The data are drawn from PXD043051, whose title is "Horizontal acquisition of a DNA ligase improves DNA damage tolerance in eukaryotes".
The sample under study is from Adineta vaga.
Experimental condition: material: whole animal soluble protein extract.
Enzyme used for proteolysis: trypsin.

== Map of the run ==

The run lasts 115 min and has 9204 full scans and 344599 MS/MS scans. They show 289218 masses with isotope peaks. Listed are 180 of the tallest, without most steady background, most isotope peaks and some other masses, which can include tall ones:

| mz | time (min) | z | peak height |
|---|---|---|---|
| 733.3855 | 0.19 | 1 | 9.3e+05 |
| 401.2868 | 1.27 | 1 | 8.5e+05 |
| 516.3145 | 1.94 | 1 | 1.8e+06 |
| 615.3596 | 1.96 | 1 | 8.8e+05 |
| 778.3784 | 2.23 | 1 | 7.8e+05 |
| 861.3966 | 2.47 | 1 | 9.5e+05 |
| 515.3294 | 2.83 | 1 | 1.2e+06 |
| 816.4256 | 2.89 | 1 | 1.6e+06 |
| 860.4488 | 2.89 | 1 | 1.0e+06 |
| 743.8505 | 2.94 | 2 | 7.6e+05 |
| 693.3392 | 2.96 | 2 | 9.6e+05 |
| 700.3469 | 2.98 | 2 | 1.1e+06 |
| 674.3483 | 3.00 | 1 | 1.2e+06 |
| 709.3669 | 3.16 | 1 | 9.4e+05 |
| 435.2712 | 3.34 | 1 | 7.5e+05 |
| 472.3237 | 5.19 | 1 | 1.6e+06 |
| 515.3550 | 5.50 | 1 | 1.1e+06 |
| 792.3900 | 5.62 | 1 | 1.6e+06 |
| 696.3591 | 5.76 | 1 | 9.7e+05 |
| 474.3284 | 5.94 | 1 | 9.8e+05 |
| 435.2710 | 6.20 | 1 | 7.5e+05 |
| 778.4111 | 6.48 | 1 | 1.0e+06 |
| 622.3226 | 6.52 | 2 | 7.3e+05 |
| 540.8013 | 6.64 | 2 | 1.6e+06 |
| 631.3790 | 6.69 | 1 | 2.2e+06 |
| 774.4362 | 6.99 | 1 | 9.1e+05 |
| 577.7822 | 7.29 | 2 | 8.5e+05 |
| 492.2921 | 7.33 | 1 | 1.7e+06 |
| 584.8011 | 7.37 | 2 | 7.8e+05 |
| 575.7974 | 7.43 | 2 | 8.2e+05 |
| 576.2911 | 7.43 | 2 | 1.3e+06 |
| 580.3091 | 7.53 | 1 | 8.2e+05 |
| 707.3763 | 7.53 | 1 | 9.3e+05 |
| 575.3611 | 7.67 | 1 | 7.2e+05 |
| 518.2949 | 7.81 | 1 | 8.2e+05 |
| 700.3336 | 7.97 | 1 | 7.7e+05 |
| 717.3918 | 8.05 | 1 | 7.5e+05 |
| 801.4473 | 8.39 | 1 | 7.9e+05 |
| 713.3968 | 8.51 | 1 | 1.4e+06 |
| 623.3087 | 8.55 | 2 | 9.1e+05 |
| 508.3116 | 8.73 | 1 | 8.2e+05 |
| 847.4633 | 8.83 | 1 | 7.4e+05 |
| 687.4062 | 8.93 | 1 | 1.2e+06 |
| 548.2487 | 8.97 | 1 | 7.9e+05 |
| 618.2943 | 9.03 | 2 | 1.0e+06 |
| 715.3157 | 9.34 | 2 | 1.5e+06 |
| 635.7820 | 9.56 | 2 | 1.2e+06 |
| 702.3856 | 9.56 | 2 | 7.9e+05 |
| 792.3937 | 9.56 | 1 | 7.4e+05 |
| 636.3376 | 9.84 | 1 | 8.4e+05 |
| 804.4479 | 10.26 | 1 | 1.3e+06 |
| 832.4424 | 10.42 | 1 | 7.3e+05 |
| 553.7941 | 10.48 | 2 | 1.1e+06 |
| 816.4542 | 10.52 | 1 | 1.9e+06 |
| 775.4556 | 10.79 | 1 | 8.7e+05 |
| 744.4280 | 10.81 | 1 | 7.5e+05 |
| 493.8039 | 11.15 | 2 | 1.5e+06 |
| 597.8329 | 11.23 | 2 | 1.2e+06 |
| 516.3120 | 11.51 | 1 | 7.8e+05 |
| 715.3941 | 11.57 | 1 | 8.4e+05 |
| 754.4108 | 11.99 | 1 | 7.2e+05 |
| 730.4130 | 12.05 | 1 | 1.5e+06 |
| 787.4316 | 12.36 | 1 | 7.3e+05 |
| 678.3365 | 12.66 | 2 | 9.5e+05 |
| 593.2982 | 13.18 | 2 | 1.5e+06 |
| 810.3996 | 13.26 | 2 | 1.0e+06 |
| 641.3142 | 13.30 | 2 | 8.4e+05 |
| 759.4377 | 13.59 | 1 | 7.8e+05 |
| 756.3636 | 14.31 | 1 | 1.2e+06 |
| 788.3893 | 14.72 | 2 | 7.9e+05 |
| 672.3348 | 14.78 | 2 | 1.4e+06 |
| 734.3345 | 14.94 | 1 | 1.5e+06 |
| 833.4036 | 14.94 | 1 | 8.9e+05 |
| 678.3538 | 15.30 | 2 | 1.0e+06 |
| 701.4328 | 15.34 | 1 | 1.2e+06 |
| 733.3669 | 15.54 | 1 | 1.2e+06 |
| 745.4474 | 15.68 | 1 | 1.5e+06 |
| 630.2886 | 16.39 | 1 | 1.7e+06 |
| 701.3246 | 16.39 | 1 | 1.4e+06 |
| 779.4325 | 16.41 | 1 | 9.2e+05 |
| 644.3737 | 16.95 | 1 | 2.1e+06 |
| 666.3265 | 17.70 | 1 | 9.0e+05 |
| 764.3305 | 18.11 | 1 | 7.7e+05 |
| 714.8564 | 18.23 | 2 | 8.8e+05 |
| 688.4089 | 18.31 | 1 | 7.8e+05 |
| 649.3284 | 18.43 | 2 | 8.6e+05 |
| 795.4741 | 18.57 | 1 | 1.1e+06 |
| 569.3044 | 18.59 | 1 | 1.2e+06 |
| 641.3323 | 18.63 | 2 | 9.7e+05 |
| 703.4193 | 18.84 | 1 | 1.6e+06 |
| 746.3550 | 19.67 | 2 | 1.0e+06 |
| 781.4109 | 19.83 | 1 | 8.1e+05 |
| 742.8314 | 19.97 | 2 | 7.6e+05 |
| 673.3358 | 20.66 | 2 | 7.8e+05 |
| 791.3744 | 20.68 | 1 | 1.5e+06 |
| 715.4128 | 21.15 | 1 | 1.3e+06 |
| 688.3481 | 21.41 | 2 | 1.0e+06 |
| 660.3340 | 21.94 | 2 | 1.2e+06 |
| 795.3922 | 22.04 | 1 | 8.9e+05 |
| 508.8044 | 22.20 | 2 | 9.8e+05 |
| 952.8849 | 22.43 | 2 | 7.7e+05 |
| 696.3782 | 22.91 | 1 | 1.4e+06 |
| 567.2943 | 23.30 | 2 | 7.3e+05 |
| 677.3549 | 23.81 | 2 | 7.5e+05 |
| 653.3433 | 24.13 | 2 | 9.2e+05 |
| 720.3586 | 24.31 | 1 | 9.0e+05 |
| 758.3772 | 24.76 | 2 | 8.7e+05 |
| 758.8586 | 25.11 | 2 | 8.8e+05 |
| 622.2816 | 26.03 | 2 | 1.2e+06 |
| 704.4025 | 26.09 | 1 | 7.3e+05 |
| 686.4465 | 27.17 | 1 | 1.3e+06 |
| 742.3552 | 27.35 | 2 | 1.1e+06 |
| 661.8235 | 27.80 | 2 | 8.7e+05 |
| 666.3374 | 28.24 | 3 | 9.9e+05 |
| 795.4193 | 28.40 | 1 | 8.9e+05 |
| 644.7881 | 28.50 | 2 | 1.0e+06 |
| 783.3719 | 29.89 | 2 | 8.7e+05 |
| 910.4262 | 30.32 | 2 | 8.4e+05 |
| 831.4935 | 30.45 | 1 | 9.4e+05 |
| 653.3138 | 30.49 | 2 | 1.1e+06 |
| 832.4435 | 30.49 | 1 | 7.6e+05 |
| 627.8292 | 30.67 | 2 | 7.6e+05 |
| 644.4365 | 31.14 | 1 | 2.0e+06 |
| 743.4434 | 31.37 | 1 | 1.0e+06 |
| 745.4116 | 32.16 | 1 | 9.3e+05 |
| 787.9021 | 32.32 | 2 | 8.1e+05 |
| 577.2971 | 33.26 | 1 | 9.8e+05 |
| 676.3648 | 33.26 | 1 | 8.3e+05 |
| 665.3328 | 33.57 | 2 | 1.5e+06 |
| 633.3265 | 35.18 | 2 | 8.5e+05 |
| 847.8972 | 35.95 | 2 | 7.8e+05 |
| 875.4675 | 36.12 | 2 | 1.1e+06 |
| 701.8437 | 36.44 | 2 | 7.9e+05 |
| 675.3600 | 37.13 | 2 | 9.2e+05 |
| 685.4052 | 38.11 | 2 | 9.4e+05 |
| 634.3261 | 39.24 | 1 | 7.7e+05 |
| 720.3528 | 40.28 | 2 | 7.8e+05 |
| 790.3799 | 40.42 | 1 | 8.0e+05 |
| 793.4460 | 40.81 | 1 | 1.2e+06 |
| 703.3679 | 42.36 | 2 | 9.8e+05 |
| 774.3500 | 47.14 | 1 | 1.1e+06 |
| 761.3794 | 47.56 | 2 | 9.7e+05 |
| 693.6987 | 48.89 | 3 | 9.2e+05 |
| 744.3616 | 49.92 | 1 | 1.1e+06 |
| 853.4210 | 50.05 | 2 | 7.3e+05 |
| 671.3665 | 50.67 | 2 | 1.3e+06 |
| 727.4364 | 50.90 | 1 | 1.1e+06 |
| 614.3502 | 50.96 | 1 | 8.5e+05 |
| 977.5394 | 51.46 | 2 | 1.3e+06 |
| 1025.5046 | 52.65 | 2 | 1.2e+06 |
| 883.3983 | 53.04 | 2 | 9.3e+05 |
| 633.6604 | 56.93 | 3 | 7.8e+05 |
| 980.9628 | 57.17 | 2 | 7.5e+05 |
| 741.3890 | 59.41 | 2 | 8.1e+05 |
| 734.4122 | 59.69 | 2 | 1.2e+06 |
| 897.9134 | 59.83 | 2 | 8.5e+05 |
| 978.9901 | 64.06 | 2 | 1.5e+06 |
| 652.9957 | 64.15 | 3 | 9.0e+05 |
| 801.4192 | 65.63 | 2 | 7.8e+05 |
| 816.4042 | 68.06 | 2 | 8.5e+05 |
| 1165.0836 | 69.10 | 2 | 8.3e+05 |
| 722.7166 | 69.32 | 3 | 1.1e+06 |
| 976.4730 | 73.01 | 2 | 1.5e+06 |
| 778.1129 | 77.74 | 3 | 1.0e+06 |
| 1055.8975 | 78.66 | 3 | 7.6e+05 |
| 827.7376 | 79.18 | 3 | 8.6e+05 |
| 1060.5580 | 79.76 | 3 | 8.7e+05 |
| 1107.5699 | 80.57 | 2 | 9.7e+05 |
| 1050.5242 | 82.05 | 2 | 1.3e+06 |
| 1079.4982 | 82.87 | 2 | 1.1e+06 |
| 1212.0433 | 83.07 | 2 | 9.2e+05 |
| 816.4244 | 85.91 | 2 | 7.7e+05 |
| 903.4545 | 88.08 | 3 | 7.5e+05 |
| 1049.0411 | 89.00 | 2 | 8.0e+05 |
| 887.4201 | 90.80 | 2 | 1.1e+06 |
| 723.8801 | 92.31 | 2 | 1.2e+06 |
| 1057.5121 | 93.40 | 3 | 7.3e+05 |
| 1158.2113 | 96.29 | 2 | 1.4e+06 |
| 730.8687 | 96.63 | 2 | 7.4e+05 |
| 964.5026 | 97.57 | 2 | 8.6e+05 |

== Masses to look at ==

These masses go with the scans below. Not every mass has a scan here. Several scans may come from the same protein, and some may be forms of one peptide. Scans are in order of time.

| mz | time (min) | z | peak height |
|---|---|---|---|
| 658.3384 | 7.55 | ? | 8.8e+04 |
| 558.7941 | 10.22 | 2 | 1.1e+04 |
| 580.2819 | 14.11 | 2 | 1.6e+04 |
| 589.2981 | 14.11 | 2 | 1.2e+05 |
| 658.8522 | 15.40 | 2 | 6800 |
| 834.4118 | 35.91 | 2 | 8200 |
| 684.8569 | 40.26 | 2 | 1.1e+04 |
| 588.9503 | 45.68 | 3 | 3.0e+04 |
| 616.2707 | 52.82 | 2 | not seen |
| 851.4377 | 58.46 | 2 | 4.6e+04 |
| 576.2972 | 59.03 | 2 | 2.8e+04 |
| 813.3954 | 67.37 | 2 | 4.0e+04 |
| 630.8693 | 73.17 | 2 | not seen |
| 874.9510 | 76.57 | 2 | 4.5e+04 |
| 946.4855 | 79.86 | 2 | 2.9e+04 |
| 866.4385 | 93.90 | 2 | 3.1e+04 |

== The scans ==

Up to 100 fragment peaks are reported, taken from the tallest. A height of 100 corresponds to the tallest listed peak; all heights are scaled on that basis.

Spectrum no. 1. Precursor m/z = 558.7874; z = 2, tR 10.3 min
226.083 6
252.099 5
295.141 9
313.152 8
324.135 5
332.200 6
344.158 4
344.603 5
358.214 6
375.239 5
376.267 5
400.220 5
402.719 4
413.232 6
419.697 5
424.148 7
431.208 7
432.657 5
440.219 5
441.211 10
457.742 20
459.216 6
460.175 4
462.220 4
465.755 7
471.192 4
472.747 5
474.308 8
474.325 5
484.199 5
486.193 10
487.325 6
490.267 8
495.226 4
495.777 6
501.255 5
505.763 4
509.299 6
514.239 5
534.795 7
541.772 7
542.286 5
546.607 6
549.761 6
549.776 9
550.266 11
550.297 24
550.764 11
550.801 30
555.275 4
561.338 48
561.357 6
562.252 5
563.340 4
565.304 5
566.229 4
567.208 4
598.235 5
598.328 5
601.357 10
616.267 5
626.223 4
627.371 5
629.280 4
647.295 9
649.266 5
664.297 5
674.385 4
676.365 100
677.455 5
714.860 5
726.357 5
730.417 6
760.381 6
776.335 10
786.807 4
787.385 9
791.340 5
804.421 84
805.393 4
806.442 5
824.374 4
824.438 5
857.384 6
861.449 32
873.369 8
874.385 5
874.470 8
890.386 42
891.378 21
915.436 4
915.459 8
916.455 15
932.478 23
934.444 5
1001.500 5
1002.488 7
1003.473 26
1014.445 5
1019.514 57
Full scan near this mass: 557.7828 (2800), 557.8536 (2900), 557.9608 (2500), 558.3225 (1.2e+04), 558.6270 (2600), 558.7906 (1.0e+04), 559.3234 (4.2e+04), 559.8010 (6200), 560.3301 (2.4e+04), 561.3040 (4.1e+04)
Peptide call: PSQQDSVTVR (firm)
Fragment annotation: b3-H2O 295.14 | b3 313.15 | internal SQQ 344.16 | y3-NH3 358.21 | y3 375.24 | y7^2 402.72 | b4 441.21 | y8-H2O^2 457.74 | y4 474.31 | y9-H2O^2 501.26 | p-H2O^2 549.78 | y5 561.34 | y6 676.37 | y7 804.42 | y8-NH3 915.46 | y8 932.48 | y9-H2O 1001.50 | y9-NH3 1002.49 | y9 1019.51

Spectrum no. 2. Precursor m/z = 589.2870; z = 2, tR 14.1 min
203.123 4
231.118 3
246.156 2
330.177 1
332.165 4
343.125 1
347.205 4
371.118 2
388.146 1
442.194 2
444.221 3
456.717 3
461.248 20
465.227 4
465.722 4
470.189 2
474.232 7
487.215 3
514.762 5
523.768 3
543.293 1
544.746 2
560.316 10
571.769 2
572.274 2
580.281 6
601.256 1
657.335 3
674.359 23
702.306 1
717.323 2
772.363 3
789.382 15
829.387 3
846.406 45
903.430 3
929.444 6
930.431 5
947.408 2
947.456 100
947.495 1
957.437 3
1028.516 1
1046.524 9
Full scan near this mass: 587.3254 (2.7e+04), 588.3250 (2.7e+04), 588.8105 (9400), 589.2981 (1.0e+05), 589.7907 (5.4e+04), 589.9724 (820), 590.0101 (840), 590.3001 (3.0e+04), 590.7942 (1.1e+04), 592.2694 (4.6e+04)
Peptide call: MVTGDNVNTAR (firm)
Fragment annotation: a2 203.12 | b2 231.12 | y2 246.16 | y3-NH3 330.18 | b3 332.17 | y3 347.21 | internal TGDN 388.15 | y4-NH3 444.22 | y4 461.25 | y9-H2O^2 465.23 | y9-NH3^2 465.72 | y9^2 474.23 | y10-H2O^2 514.76 | y10^2 523.77 | y5-NH3 543.29 | y5 560.32 | p-H2O^2 580.28 | y6-NH3 657.34 | y6 674.36 | b7 717.32 | y7-NH3 772.36 | y7 789.38 | y8-NH3 829.39 | y8 846.41 | y9-H2O 929.44 | y9-NH3 930.43 | y9 947.46 | y10-H2O 1028.52 | y10 1046.52

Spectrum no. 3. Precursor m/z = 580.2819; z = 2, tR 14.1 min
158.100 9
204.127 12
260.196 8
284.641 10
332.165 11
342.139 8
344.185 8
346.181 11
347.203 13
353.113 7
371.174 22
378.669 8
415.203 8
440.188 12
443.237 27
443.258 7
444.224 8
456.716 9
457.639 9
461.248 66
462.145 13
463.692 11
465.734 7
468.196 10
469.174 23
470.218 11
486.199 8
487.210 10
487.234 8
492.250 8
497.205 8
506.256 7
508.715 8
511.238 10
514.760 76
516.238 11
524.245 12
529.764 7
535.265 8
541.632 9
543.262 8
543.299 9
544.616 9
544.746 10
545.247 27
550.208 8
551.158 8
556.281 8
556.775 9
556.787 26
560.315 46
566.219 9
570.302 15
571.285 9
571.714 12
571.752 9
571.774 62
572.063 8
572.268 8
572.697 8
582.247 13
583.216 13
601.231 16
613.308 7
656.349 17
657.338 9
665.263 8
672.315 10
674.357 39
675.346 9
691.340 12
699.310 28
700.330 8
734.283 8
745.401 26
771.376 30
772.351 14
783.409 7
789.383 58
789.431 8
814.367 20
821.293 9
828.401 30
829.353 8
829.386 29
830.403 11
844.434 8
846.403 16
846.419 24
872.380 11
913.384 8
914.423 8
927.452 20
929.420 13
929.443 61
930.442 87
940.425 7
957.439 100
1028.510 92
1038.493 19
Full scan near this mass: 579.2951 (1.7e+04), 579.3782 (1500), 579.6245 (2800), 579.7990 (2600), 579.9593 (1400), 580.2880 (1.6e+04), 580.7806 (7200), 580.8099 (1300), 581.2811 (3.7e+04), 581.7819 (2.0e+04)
Compared with scan 2, the neutral mass is about 18.01 Da lighter. Shared peaks include that scan's y3, y4, y5, y6, y7 and y8. Moved by the same mass, divided by the ion's charge: scan 2's b7 to 699.31, y9 to 929.44, y10 to 1028.51, y10^2 to 514.76.
Peptide call: MVT(-18.01)GDNVNTAR (fair); alternatively MVTGD(-18.01)NVNTAR (speculative)
Fragment annotation for the leading candidate: y3 347.20 | b4 371.17 | y4-H2O 443.24 | y4-NH3 444.22 | y9-NH3^2 456.72 | y4 461.25 | b5 486.20 | y10^2 514.76 | y5 560.32 | b6-NH3 583.22 | y6-H2O 656.35 | y6 674.36 | b7 699.31 | y7-H2O 771.38 | y7-NH3 772.35 | y7 789.38 | y8-H2O 828.40 | y8-NH3 829.39 | y8 846.40 | y9 929.44 | y10 1028.51

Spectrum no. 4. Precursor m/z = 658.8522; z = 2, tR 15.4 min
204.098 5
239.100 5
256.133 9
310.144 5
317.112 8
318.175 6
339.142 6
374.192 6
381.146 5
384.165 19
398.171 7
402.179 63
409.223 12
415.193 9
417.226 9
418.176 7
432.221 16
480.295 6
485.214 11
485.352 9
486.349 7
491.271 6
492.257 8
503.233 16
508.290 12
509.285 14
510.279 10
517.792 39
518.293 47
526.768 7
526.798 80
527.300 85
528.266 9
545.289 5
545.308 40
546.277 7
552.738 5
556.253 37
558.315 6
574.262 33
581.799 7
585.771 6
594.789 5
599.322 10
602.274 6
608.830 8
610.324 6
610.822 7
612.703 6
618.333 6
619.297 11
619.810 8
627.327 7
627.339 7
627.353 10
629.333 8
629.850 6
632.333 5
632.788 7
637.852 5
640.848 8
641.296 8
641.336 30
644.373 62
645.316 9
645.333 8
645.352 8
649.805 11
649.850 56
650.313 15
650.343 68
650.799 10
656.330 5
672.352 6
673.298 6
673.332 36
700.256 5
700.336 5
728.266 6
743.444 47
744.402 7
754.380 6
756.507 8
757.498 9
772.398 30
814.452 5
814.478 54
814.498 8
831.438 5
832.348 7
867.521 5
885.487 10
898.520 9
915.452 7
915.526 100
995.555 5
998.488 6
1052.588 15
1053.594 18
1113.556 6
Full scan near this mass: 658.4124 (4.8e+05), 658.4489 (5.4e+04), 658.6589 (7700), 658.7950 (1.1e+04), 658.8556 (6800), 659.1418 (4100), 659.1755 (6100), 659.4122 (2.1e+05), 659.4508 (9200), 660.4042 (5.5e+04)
Peptide call: YLHTASVLNNGK (speculative)
Fragment annotation: y3 318.18 | y4-NH3 415.19 | y4 432.22 | y5 545.31 | y6-NH3 627.35 | y6 644.37 | a6 645.33 | p-H2O^2 649.85 | p-NH3^2 650.34 | b6 673.33 | a7 744.40 | b7-H2O 754.38 | b7 772.40 | b8 885.49 | b10 1113.56

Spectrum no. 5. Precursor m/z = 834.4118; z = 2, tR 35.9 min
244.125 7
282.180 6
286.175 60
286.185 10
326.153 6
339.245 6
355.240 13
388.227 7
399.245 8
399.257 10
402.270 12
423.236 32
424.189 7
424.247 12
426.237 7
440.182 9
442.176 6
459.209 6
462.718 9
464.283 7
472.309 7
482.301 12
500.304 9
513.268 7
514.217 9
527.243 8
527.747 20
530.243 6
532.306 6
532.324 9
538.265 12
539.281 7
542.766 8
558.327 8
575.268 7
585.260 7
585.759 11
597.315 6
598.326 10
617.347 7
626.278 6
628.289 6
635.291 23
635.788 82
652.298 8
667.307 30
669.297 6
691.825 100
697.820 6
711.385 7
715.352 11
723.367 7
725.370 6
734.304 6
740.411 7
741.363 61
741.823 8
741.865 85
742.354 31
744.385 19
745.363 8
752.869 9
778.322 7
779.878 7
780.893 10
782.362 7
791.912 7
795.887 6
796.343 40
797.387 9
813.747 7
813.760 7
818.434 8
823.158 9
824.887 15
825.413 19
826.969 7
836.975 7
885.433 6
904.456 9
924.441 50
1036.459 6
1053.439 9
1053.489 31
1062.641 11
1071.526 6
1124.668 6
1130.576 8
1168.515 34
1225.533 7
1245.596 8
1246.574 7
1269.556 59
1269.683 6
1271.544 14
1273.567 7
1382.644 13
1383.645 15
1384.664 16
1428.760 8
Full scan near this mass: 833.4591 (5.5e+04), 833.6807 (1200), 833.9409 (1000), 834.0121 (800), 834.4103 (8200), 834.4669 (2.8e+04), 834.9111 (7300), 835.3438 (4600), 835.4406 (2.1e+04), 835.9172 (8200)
Peptide call: SVVITDEKEEDFTR (firm)
Fragment annotation: b3 286.18 | b4 399.26 | y3 423.24 | internal ITDE 459.21 | y7^2 462.72 | b5-H2O 482.30 | b5 500.30 | y8^2 527.24 | y4 538.27 | b6-H2O 597.32 | y10-H2O^2 626.28 | y10^2 635.29 | y5 667.31 | y11^2 691.83 | y12^2 741.36 | y12^2 13C 741.87 | b7 744.39 | y6-H2O 778.32 | y6 796.34 | p-H2O^2 825.41 | y7 924.44 | y8-NH3 1036.46 | y8 1053.49 | b10 1130.58 | y9 1168.52 | b11 1245.60 | y10 1269.56 | y11 1382.64 | y11 13C 1383.65

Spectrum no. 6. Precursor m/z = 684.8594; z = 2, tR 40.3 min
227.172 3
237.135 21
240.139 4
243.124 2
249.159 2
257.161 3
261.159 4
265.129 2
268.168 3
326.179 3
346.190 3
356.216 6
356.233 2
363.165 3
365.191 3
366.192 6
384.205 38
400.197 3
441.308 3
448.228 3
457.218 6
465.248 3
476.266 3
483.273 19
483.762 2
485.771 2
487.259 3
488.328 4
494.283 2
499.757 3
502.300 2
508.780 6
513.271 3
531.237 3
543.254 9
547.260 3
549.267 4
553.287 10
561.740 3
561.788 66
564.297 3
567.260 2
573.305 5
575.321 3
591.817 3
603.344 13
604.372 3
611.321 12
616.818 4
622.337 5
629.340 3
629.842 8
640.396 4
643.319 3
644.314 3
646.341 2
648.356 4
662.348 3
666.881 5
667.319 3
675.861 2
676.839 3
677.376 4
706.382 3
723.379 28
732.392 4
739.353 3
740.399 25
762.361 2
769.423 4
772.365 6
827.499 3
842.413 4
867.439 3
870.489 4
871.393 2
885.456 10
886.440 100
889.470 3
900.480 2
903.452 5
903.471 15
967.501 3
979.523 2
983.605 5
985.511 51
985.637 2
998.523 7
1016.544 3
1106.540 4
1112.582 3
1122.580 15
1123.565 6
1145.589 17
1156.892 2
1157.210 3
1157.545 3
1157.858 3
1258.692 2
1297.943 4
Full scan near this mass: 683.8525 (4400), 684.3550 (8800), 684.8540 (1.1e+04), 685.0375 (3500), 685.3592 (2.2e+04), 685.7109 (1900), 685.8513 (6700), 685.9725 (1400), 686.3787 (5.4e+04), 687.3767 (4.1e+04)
Peptide call: FVHVYTFNSVR (good)
Fragment annotation: internal VH 237.14 | y2-NH3 257.16 | internal TFN 363.17 | b6-H2O^2 365.19 | b3-H2O 366.19 | b3 384.21 | internal HVY 400.20 | b4 483.27 | y9^2 561.79 | y10^2 611.32 | y5 622.34 | b5 646.34 | p-H2O^2 675.86 | y6 723.38 | y7 886.44 | y8-H2O 967.50 | y8 985.51 | y9 1122.58

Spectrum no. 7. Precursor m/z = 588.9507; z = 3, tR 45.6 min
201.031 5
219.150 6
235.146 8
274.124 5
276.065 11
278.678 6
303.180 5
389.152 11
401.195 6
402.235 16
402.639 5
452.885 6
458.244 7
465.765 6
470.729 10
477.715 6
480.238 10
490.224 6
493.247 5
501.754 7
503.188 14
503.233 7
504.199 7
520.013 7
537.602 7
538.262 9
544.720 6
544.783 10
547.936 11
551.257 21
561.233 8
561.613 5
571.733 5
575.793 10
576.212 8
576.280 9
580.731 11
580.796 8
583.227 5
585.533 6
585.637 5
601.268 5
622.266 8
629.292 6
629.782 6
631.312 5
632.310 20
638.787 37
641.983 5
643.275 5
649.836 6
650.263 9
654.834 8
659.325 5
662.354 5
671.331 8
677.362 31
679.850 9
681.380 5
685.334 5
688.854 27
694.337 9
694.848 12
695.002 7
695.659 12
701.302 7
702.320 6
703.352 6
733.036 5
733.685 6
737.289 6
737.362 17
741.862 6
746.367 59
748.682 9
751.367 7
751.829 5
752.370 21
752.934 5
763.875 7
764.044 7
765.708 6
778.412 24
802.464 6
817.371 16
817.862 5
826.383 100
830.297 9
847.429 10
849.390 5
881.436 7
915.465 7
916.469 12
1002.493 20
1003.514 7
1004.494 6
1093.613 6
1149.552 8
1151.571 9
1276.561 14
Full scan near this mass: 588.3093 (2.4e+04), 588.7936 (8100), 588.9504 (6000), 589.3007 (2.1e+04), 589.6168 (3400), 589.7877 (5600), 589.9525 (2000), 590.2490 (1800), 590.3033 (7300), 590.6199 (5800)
Peptide call: no confident match

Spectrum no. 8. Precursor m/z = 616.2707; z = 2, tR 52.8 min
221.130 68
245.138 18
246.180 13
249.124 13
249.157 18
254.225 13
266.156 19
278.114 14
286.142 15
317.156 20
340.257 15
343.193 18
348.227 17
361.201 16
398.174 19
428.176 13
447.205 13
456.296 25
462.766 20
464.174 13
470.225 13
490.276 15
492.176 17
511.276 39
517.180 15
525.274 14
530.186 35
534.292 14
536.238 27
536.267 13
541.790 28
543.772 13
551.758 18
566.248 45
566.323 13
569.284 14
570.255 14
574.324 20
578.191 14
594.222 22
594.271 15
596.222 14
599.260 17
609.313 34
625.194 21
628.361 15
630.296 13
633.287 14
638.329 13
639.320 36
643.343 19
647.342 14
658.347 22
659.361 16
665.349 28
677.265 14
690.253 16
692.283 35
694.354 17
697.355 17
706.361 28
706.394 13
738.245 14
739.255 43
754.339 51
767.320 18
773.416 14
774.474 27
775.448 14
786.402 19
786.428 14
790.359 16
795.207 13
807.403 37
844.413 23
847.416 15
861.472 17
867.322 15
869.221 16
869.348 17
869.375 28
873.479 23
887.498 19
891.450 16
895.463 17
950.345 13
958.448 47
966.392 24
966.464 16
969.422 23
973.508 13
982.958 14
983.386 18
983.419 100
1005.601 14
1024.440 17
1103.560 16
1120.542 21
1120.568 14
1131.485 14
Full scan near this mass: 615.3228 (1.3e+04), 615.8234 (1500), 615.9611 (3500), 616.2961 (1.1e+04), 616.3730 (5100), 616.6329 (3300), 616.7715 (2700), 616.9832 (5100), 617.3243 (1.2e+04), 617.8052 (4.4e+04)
Peptide call: not identified

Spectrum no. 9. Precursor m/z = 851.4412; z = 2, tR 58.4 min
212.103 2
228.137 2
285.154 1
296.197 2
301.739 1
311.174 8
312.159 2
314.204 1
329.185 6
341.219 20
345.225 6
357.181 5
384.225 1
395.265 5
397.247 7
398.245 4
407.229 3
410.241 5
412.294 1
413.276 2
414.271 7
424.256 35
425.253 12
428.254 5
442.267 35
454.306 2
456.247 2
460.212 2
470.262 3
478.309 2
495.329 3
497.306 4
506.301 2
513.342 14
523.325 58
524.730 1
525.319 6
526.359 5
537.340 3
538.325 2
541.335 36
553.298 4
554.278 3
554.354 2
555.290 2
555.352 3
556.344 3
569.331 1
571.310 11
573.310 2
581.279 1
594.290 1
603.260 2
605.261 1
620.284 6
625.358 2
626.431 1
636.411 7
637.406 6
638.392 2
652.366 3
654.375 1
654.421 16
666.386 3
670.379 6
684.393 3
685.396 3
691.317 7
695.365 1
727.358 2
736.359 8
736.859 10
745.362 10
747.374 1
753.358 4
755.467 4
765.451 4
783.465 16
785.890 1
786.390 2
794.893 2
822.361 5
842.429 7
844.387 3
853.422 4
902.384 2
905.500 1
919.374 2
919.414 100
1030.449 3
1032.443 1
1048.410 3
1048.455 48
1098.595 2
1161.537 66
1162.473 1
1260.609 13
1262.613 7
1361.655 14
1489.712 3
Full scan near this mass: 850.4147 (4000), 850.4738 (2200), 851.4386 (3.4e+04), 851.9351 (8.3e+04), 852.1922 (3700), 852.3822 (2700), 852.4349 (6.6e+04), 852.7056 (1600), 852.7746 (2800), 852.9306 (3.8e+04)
Peptide call: LVQTVIEPMAC(+57.02)DGLR (firm)
Fragment annotation: internal VQ 228.14 | internal VQT-H2O 311.17 | internal VQT 329.19 | b3 341.22 | y3 345.23 | a4 414.27 | b4-H2O 424.26 | internal VQTV 428.25 | b4 442.27 | y8^2 460.21 | a5 513.34 | b5-H2O 523.33 | y9^2 524.73 | b5 541.34 | y10^2 581.28 | y5-NH3 603.26 | y5 620.28 | b6-H2O 636.41 | b6 654.42 | y6 691.32 | y13-H2O^2 736.36 | y13-H2O^2 13C 736.86 | y13^2 745.36 | a7 755.47 | b7-H2O 765.45 | b7 783.47 | y14-H2O^2 785.89 | y14-NH3^2 786.39 | y14^2 794.89 | y7 822.36 | p-H2O^2 842.43 | y8-NH3 902.38 | y8 919.41 | y9-H2O 1030.45 | y9 1048.46 | y10 1161.54 | y11 1260.61 | y12 1361.66 | y13 1489.71

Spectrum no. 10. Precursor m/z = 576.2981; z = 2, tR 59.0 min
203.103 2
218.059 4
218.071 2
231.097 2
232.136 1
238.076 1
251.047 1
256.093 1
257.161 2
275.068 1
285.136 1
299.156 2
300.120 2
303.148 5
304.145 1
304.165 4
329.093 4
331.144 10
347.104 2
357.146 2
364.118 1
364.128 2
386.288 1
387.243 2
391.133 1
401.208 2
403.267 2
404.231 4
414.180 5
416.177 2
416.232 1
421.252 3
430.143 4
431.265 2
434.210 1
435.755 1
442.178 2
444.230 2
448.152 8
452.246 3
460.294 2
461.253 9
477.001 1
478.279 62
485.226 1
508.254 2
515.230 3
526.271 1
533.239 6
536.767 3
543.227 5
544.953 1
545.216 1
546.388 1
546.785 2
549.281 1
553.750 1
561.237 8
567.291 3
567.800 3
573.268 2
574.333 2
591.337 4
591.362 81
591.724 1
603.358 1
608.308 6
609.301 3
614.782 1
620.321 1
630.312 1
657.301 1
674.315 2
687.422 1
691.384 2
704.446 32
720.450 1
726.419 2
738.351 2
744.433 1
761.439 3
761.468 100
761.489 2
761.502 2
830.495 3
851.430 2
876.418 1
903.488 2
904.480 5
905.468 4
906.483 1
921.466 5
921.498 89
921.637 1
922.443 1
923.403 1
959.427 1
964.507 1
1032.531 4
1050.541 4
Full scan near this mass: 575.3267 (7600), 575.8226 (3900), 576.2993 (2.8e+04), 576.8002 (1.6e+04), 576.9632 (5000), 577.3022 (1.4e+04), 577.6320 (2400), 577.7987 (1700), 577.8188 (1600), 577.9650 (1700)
Peptide call: TEC(+57.02)GLLGFVVG (firm)
Fragment annotation: a2 203.10 | b2 231.10 | internal EC(+57.02)G-H2O 329.09 | internal EC(+57.02)G 347.10 | b3 391.13 | y4 421.25 | b4-H2O 430.14 | internal C(+57.02)GLL 444.23 | b4 448.15 | y5 478.28 | b5-H2O 543.23 | b5 561.24 | p-H2O^2 567.29 | y6 591.36 | b6 674.32 | y7 704.45 | y8 761.47 | y9 921.50 | y10-H2O 1032.53 | y10 1050.54

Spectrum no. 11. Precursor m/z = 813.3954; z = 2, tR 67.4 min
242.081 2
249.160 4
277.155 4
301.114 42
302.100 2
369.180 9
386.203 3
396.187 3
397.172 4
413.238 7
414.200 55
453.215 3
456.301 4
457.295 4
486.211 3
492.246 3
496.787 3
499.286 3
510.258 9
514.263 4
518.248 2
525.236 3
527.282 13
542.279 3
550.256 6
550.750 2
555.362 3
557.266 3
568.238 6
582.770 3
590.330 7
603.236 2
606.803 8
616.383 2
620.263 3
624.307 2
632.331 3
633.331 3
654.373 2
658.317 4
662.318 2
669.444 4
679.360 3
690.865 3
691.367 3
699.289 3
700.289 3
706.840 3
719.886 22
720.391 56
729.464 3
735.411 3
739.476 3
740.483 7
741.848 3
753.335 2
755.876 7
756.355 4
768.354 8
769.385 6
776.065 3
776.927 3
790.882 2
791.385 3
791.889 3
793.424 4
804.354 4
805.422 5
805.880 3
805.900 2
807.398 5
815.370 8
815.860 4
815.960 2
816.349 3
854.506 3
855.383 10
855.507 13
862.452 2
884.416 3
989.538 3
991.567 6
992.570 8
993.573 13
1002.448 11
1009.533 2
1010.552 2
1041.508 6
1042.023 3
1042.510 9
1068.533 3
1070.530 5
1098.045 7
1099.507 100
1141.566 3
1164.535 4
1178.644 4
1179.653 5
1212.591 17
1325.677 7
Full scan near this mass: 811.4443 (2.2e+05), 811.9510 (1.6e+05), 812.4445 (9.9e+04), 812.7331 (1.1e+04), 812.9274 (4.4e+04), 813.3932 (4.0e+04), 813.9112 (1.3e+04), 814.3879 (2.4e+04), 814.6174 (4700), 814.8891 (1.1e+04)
Peptide call: NGEIIPFSTVDYDR (firm)
Fragment annotation: b3 301.11 | a4 386.20 | b4-H2O 396.19 | b4-NH3 397.17 | internal GEII 413.24 | b4 414.20 | y3 453.22 | a5 499.29 | b5-NH3 510.26 | b5 527.28 | y9^2 550.26 | y4 568.24 | y10^2 606.80 | y6 768.35 | y7 855.38 | y8 1002.45 | y9 1099.51 | y10 1212.59 | y11 1325.68

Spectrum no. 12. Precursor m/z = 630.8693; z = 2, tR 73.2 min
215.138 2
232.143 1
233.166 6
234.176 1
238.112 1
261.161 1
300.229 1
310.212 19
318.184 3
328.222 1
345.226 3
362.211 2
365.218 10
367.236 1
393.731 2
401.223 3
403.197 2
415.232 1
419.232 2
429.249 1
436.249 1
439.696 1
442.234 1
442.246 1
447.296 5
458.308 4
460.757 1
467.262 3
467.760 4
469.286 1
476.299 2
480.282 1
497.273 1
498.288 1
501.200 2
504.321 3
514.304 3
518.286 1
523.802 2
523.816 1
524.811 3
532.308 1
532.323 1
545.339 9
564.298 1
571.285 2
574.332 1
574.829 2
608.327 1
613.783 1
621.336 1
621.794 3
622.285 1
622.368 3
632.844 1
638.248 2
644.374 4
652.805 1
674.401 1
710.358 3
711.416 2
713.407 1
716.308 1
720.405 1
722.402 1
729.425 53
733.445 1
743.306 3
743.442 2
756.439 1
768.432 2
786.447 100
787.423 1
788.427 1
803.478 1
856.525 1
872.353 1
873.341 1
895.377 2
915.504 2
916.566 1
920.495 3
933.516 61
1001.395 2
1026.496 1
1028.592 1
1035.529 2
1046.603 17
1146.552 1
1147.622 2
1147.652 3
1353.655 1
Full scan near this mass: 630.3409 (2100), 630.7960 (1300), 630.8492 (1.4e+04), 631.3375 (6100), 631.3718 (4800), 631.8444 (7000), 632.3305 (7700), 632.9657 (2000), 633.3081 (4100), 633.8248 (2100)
Peptide call: LTLFGPSSIIGR (firm)
Fragment annotation: b2 215.14 | y2 232.14 | internal LF-CO 233.17 | internal LF 261.16 | a3 300.23 | b3-H2O 310.21 | b3 328.22 | y3 345.23 | y7^2 365.22 | y8^2 393.73 | internal LFGP 415.23 | internal TLFG 419.23 | y4 458.31 | y9^2 467.26 | a5 504.32 | b5-H2O 514.30 | y10^2 523.80 | b5 532.31 | y5 545.34 | y11^2 574.33 | y11^2 13C 574.83 | p-NH3^2 622.37 | y7-H2O 711.42 | y7 729.43 | y8-H2O 768.43 | y8 786.45 | y9-H2O 915.50 | y9 933.52 | y10-H2O 1028.59 | y10 1046.60 | y11 1147.65

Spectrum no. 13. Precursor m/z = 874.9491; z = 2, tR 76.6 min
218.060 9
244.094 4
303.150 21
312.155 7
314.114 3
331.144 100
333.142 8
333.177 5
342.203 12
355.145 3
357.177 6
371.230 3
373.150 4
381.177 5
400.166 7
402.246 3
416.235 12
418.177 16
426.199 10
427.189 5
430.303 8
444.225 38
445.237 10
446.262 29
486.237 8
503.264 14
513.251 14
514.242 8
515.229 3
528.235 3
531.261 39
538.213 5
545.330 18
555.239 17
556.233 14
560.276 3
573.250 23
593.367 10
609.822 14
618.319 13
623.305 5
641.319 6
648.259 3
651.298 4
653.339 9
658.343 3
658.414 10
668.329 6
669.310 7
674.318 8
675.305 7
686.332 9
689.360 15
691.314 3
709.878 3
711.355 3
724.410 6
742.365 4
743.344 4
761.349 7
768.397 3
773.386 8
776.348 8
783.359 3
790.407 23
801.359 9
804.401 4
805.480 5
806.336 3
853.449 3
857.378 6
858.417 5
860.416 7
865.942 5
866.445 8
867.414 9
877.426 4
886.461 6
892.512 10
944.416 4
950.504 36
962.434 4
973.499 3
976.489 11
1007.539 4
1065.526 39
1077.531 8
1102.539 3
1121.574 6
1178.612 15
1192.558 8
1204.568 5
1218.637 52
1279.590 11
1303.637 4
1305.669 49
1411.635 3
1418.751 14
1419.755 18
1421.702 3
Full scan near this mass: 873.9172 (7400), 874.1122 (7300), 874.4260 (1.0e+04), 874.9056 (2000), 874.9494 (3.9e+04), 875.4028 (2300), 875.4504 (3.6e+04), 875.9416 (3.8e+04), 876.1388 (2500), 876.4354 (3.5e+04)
Peptide call: C(+57.02)GIISPNDSFLVLEGK (firm)
Fragment annotation: b2 218.06 | a3 303.15 | b3 331.14 | y3 333.18 | internal VLE 342.20 | internal GIIS 371.23 | a4 416.24 | b4 444.23 | y4 446.26 | a5 503.26 | b5-H2O 513.25 | b5 531.26 | y5 545.33 | y11^2 609.82 | y12^2 653.34 | y6 658.41 | internal PNDSFL 674.32 | y13^2 709.88 | b7 742.37 | y7 805.48 | b8 857.38 | p-H2O^2 865.94 | p-NH3^2 866.45 | y8 892.51 | b9 944.42 | y9 1007.54 | y10 1121.57 | b11 1204.57 | y11 1218.64 | b12 1303.64 | y12 1305.67 | y13 1418.75 | y13 13C 1419.76

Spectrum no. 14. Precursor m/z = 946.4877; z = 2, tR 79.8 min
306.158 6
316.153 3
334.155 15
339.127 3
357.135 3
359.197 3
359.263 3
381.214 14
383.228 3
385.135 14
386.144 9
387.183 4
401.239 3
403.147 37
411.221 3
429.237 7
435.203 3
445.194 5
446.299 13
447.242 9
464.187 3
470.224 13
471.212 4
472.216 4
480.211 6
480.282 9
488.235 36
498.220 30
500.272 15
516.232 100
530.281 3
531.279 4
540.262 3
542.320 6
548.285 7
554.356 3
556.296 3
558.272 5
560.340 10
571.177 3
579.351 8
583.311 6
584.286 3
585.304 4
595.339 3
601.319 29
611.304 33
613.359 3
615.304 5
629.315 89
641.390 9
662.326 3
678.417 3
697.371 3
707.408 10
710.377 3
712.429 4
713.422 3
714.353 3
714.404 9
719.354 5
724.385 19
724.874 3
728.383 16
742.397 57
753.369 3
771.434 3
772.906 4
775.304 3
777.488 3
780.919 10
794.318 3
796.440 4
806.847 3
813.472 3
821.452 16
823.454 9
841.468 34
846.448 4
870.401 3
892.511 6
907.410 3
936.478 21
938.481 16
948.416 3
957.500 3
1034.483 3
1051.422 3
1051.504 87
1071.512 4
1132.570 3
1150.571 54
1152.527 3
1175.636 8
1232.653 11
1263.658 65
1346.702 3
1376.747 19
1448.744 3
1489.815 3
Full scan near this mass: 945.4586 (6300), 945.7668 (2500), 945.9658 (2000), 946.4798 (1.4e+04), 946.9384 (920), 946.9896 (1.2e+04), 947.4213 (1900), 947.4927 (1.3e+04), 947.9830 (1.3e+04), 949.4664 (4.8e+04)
Peptide call: EASDIILVDDNFNSIVK (firm)
Fragment annotation: internal SDI 316.15 | y3 359.26 | b4-H2O 385.14 | b4 403.15 | internal SDII 429.24 | y4 446.30 | a5 488.24 | b5-H2O 498.22 | b5 516.23 | y5 560.34 | a6 601.32 | b6-H2O 611.30 | b6 629.32 | y6 707.41 | a7 714.40 | b7-H2O 724.39 | b7 742.40 | a8 813.47 | y7 821.45 | b8-H2O 823.45 | b8 841.47 | y15^2 846.45 | y8 936.48 | b9-H2O 938.48 | y9-NH3 1034.48 | y9 1051.50 | b10 1071.51 | y10-H2O 1132.57 | y10 1150.57 | y11 1263.66 | y12 1376.75 | y13 1489.82

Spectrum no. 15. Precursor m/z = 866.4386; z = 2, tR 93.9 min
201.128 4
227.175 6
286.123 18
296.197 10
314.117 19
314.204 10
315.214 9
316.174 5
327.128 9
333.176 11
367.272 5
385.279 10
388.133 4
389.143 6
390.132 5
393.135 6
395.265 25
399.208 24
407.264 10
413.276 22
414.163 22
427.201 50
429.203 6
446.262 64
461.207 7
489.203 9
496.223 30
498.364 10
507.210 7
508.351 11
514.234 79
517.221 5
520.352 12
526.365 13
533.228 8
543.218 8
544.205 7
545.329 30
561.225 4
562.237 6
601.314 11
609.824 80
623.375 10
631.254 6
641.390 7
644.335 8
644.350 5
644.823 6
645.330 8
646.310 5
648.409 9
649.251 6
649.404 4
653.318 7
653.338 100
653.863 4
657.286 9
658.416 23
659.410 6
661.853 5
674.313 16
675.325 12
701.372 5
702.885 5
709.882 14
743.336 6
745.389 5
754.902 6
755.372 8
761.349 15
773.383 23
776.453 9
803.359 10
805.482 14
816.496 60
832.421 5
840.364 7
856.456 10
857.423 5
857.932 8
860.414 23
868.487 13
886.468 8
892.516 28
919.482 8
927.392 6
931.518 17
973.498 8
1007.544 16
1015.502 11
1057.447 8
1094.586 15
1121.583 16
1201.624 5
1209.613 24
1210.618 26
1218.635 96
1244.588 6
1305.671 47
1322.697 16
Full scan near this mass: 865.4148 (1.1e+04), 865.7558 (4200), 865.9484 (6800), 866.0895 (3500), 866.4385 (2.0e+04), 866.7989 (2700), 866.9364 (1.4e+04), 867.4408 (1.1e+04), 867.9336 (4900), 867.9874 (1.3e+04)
Relative to scan 13, this peptide measures about 17.02 Da lighter. The peaks in common include that scan's y8, y9, y10, y11, y11^2, y12, y12^2 and y13^2. Moved by the same mass: that scan's b3 to 314.12, b4 to 427.20, b5 to 514.23, b8 to 840.36, b9 to 927.39.
Peptide call: C(+39.99)GIISPNDSFLVLEGK (fair)
Fragment annotation: internal II 227.18 | a3 286.12 | b3 314.12 | internal PND 327.13 | y3 333.18 | a4 399.21 | internal SPND 414.16 | b4 427.20 | y4 446.26 | b5-H2O 496.22 | b5 514.23 | y5 545.33 | y11-NH3^2 601.31 | y11^2 609.82 | y6-NH3 641.39 | y12-H2O^2 644.34 | y12-NH3^2 644.82 | y12-NH3^2 13C 645.33 | y12^2 653.34 | y6 658.42 | internal PNDSFL 674.31 | y13-NH3^2 701.37 | y13^2 709.88 | y7 805.48 | b8 840.36 | p-H2O^2 857.42 | p-H2O^2 13C 857.93 | y8 892.52 | b9 927.39 | y9 1007.54 | y10 1121.58 | y11-NH3 1201.62 | y11 1218.64 | y12 1305.67

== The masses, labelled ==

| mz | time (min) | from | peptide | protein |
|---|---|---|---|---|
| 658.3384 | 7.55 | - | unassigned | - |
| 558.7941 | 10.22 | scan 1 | PSQQDSVTVR | Superoxide dismutase copper/zinc binding domain-containing protein (A0A816B5F0) |
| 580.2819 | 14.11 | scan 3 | MVT(-18.01)GDNVNTAR (site uncertain) | Calcium-transporting ATPase (A0A815BAN2) |
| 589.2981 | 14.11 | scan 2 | MVTGDNVNTAR | Calcium-transporting ATPase (A0A815BAN2) |
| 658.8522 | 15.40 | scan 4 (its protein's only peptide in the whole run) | YLHTASVLNNGK (only a guess) | Uncharacterized protein (A0A815VET0), if the peptide is right (rests on one peptide) |
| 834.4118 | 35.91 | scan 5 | SVVITDEKEEDFTR | Superoxide dismutase copper/zinc binding domain-containing protein (A0A816B5F0) |
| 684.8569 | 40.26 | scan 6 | FVHVYTFNSVR | Calcium-transporting ATPase (A0A815BAN2) |
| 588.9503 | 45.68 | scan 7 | unassigned | - |
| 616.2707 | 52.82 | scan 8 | unassigned | - |
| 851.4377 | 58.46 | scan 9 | LVQTVIEPMAC(+57.02)DGLR | Calcium-transporting ATPase (A0A815BAN2) |
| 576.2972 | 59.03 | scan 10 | TEC(+57.02)GLLGFVVG | Calcium-transporting ATPase (A0A815BAN2) |
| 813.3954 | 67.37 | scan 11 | NGEIIPFSTVDYDR | Calcium-transporting ATPase (A0A815BAN2) |
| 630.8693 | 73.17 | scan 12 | LTLFGPSSIIGR | Superoxide dismutase copper/zinc binding domain-containing protein (A0A816B5F0) |
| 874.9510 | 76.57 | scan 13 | C(+57.02)GIISPNDSFLVLEGK | Calcium-transporting ATPase (A0A815BAN2) |
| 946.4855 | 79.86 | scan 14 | EASDIILVDDNFNSIVK | Calcium-transporting ATPase (A0A815BAN2) |
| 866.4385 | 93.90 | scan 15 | C(+39.99)GIISPNDSFLVLEGK (uncertain) | Calcium-transporting ATPase (A0A815BAN2), if the peptide is right |

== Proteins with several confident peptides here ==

- Scans 1, 5 and 12: 3 peptides of Superoxide dismutase copper/zinc binding domain-containing protein (XAT740_LOCUS48107, A0A816B5F0, Adineta ricciae). These scans cover residues 2-11 and 116-141 of its 167 residues.
- Scans 2, 3, 6, 9, 10, 11, 13 and 14: 7 peptides of Calcium-transporting ATPase (IZO911_LOCUS32257, A0A815BAN2, Adineta steineri). These scans cover residues 543-553, 570-580, 616-644, 703-713, 719-734 and 822-838 of its 1175 residues. Scan 15 may belong here too.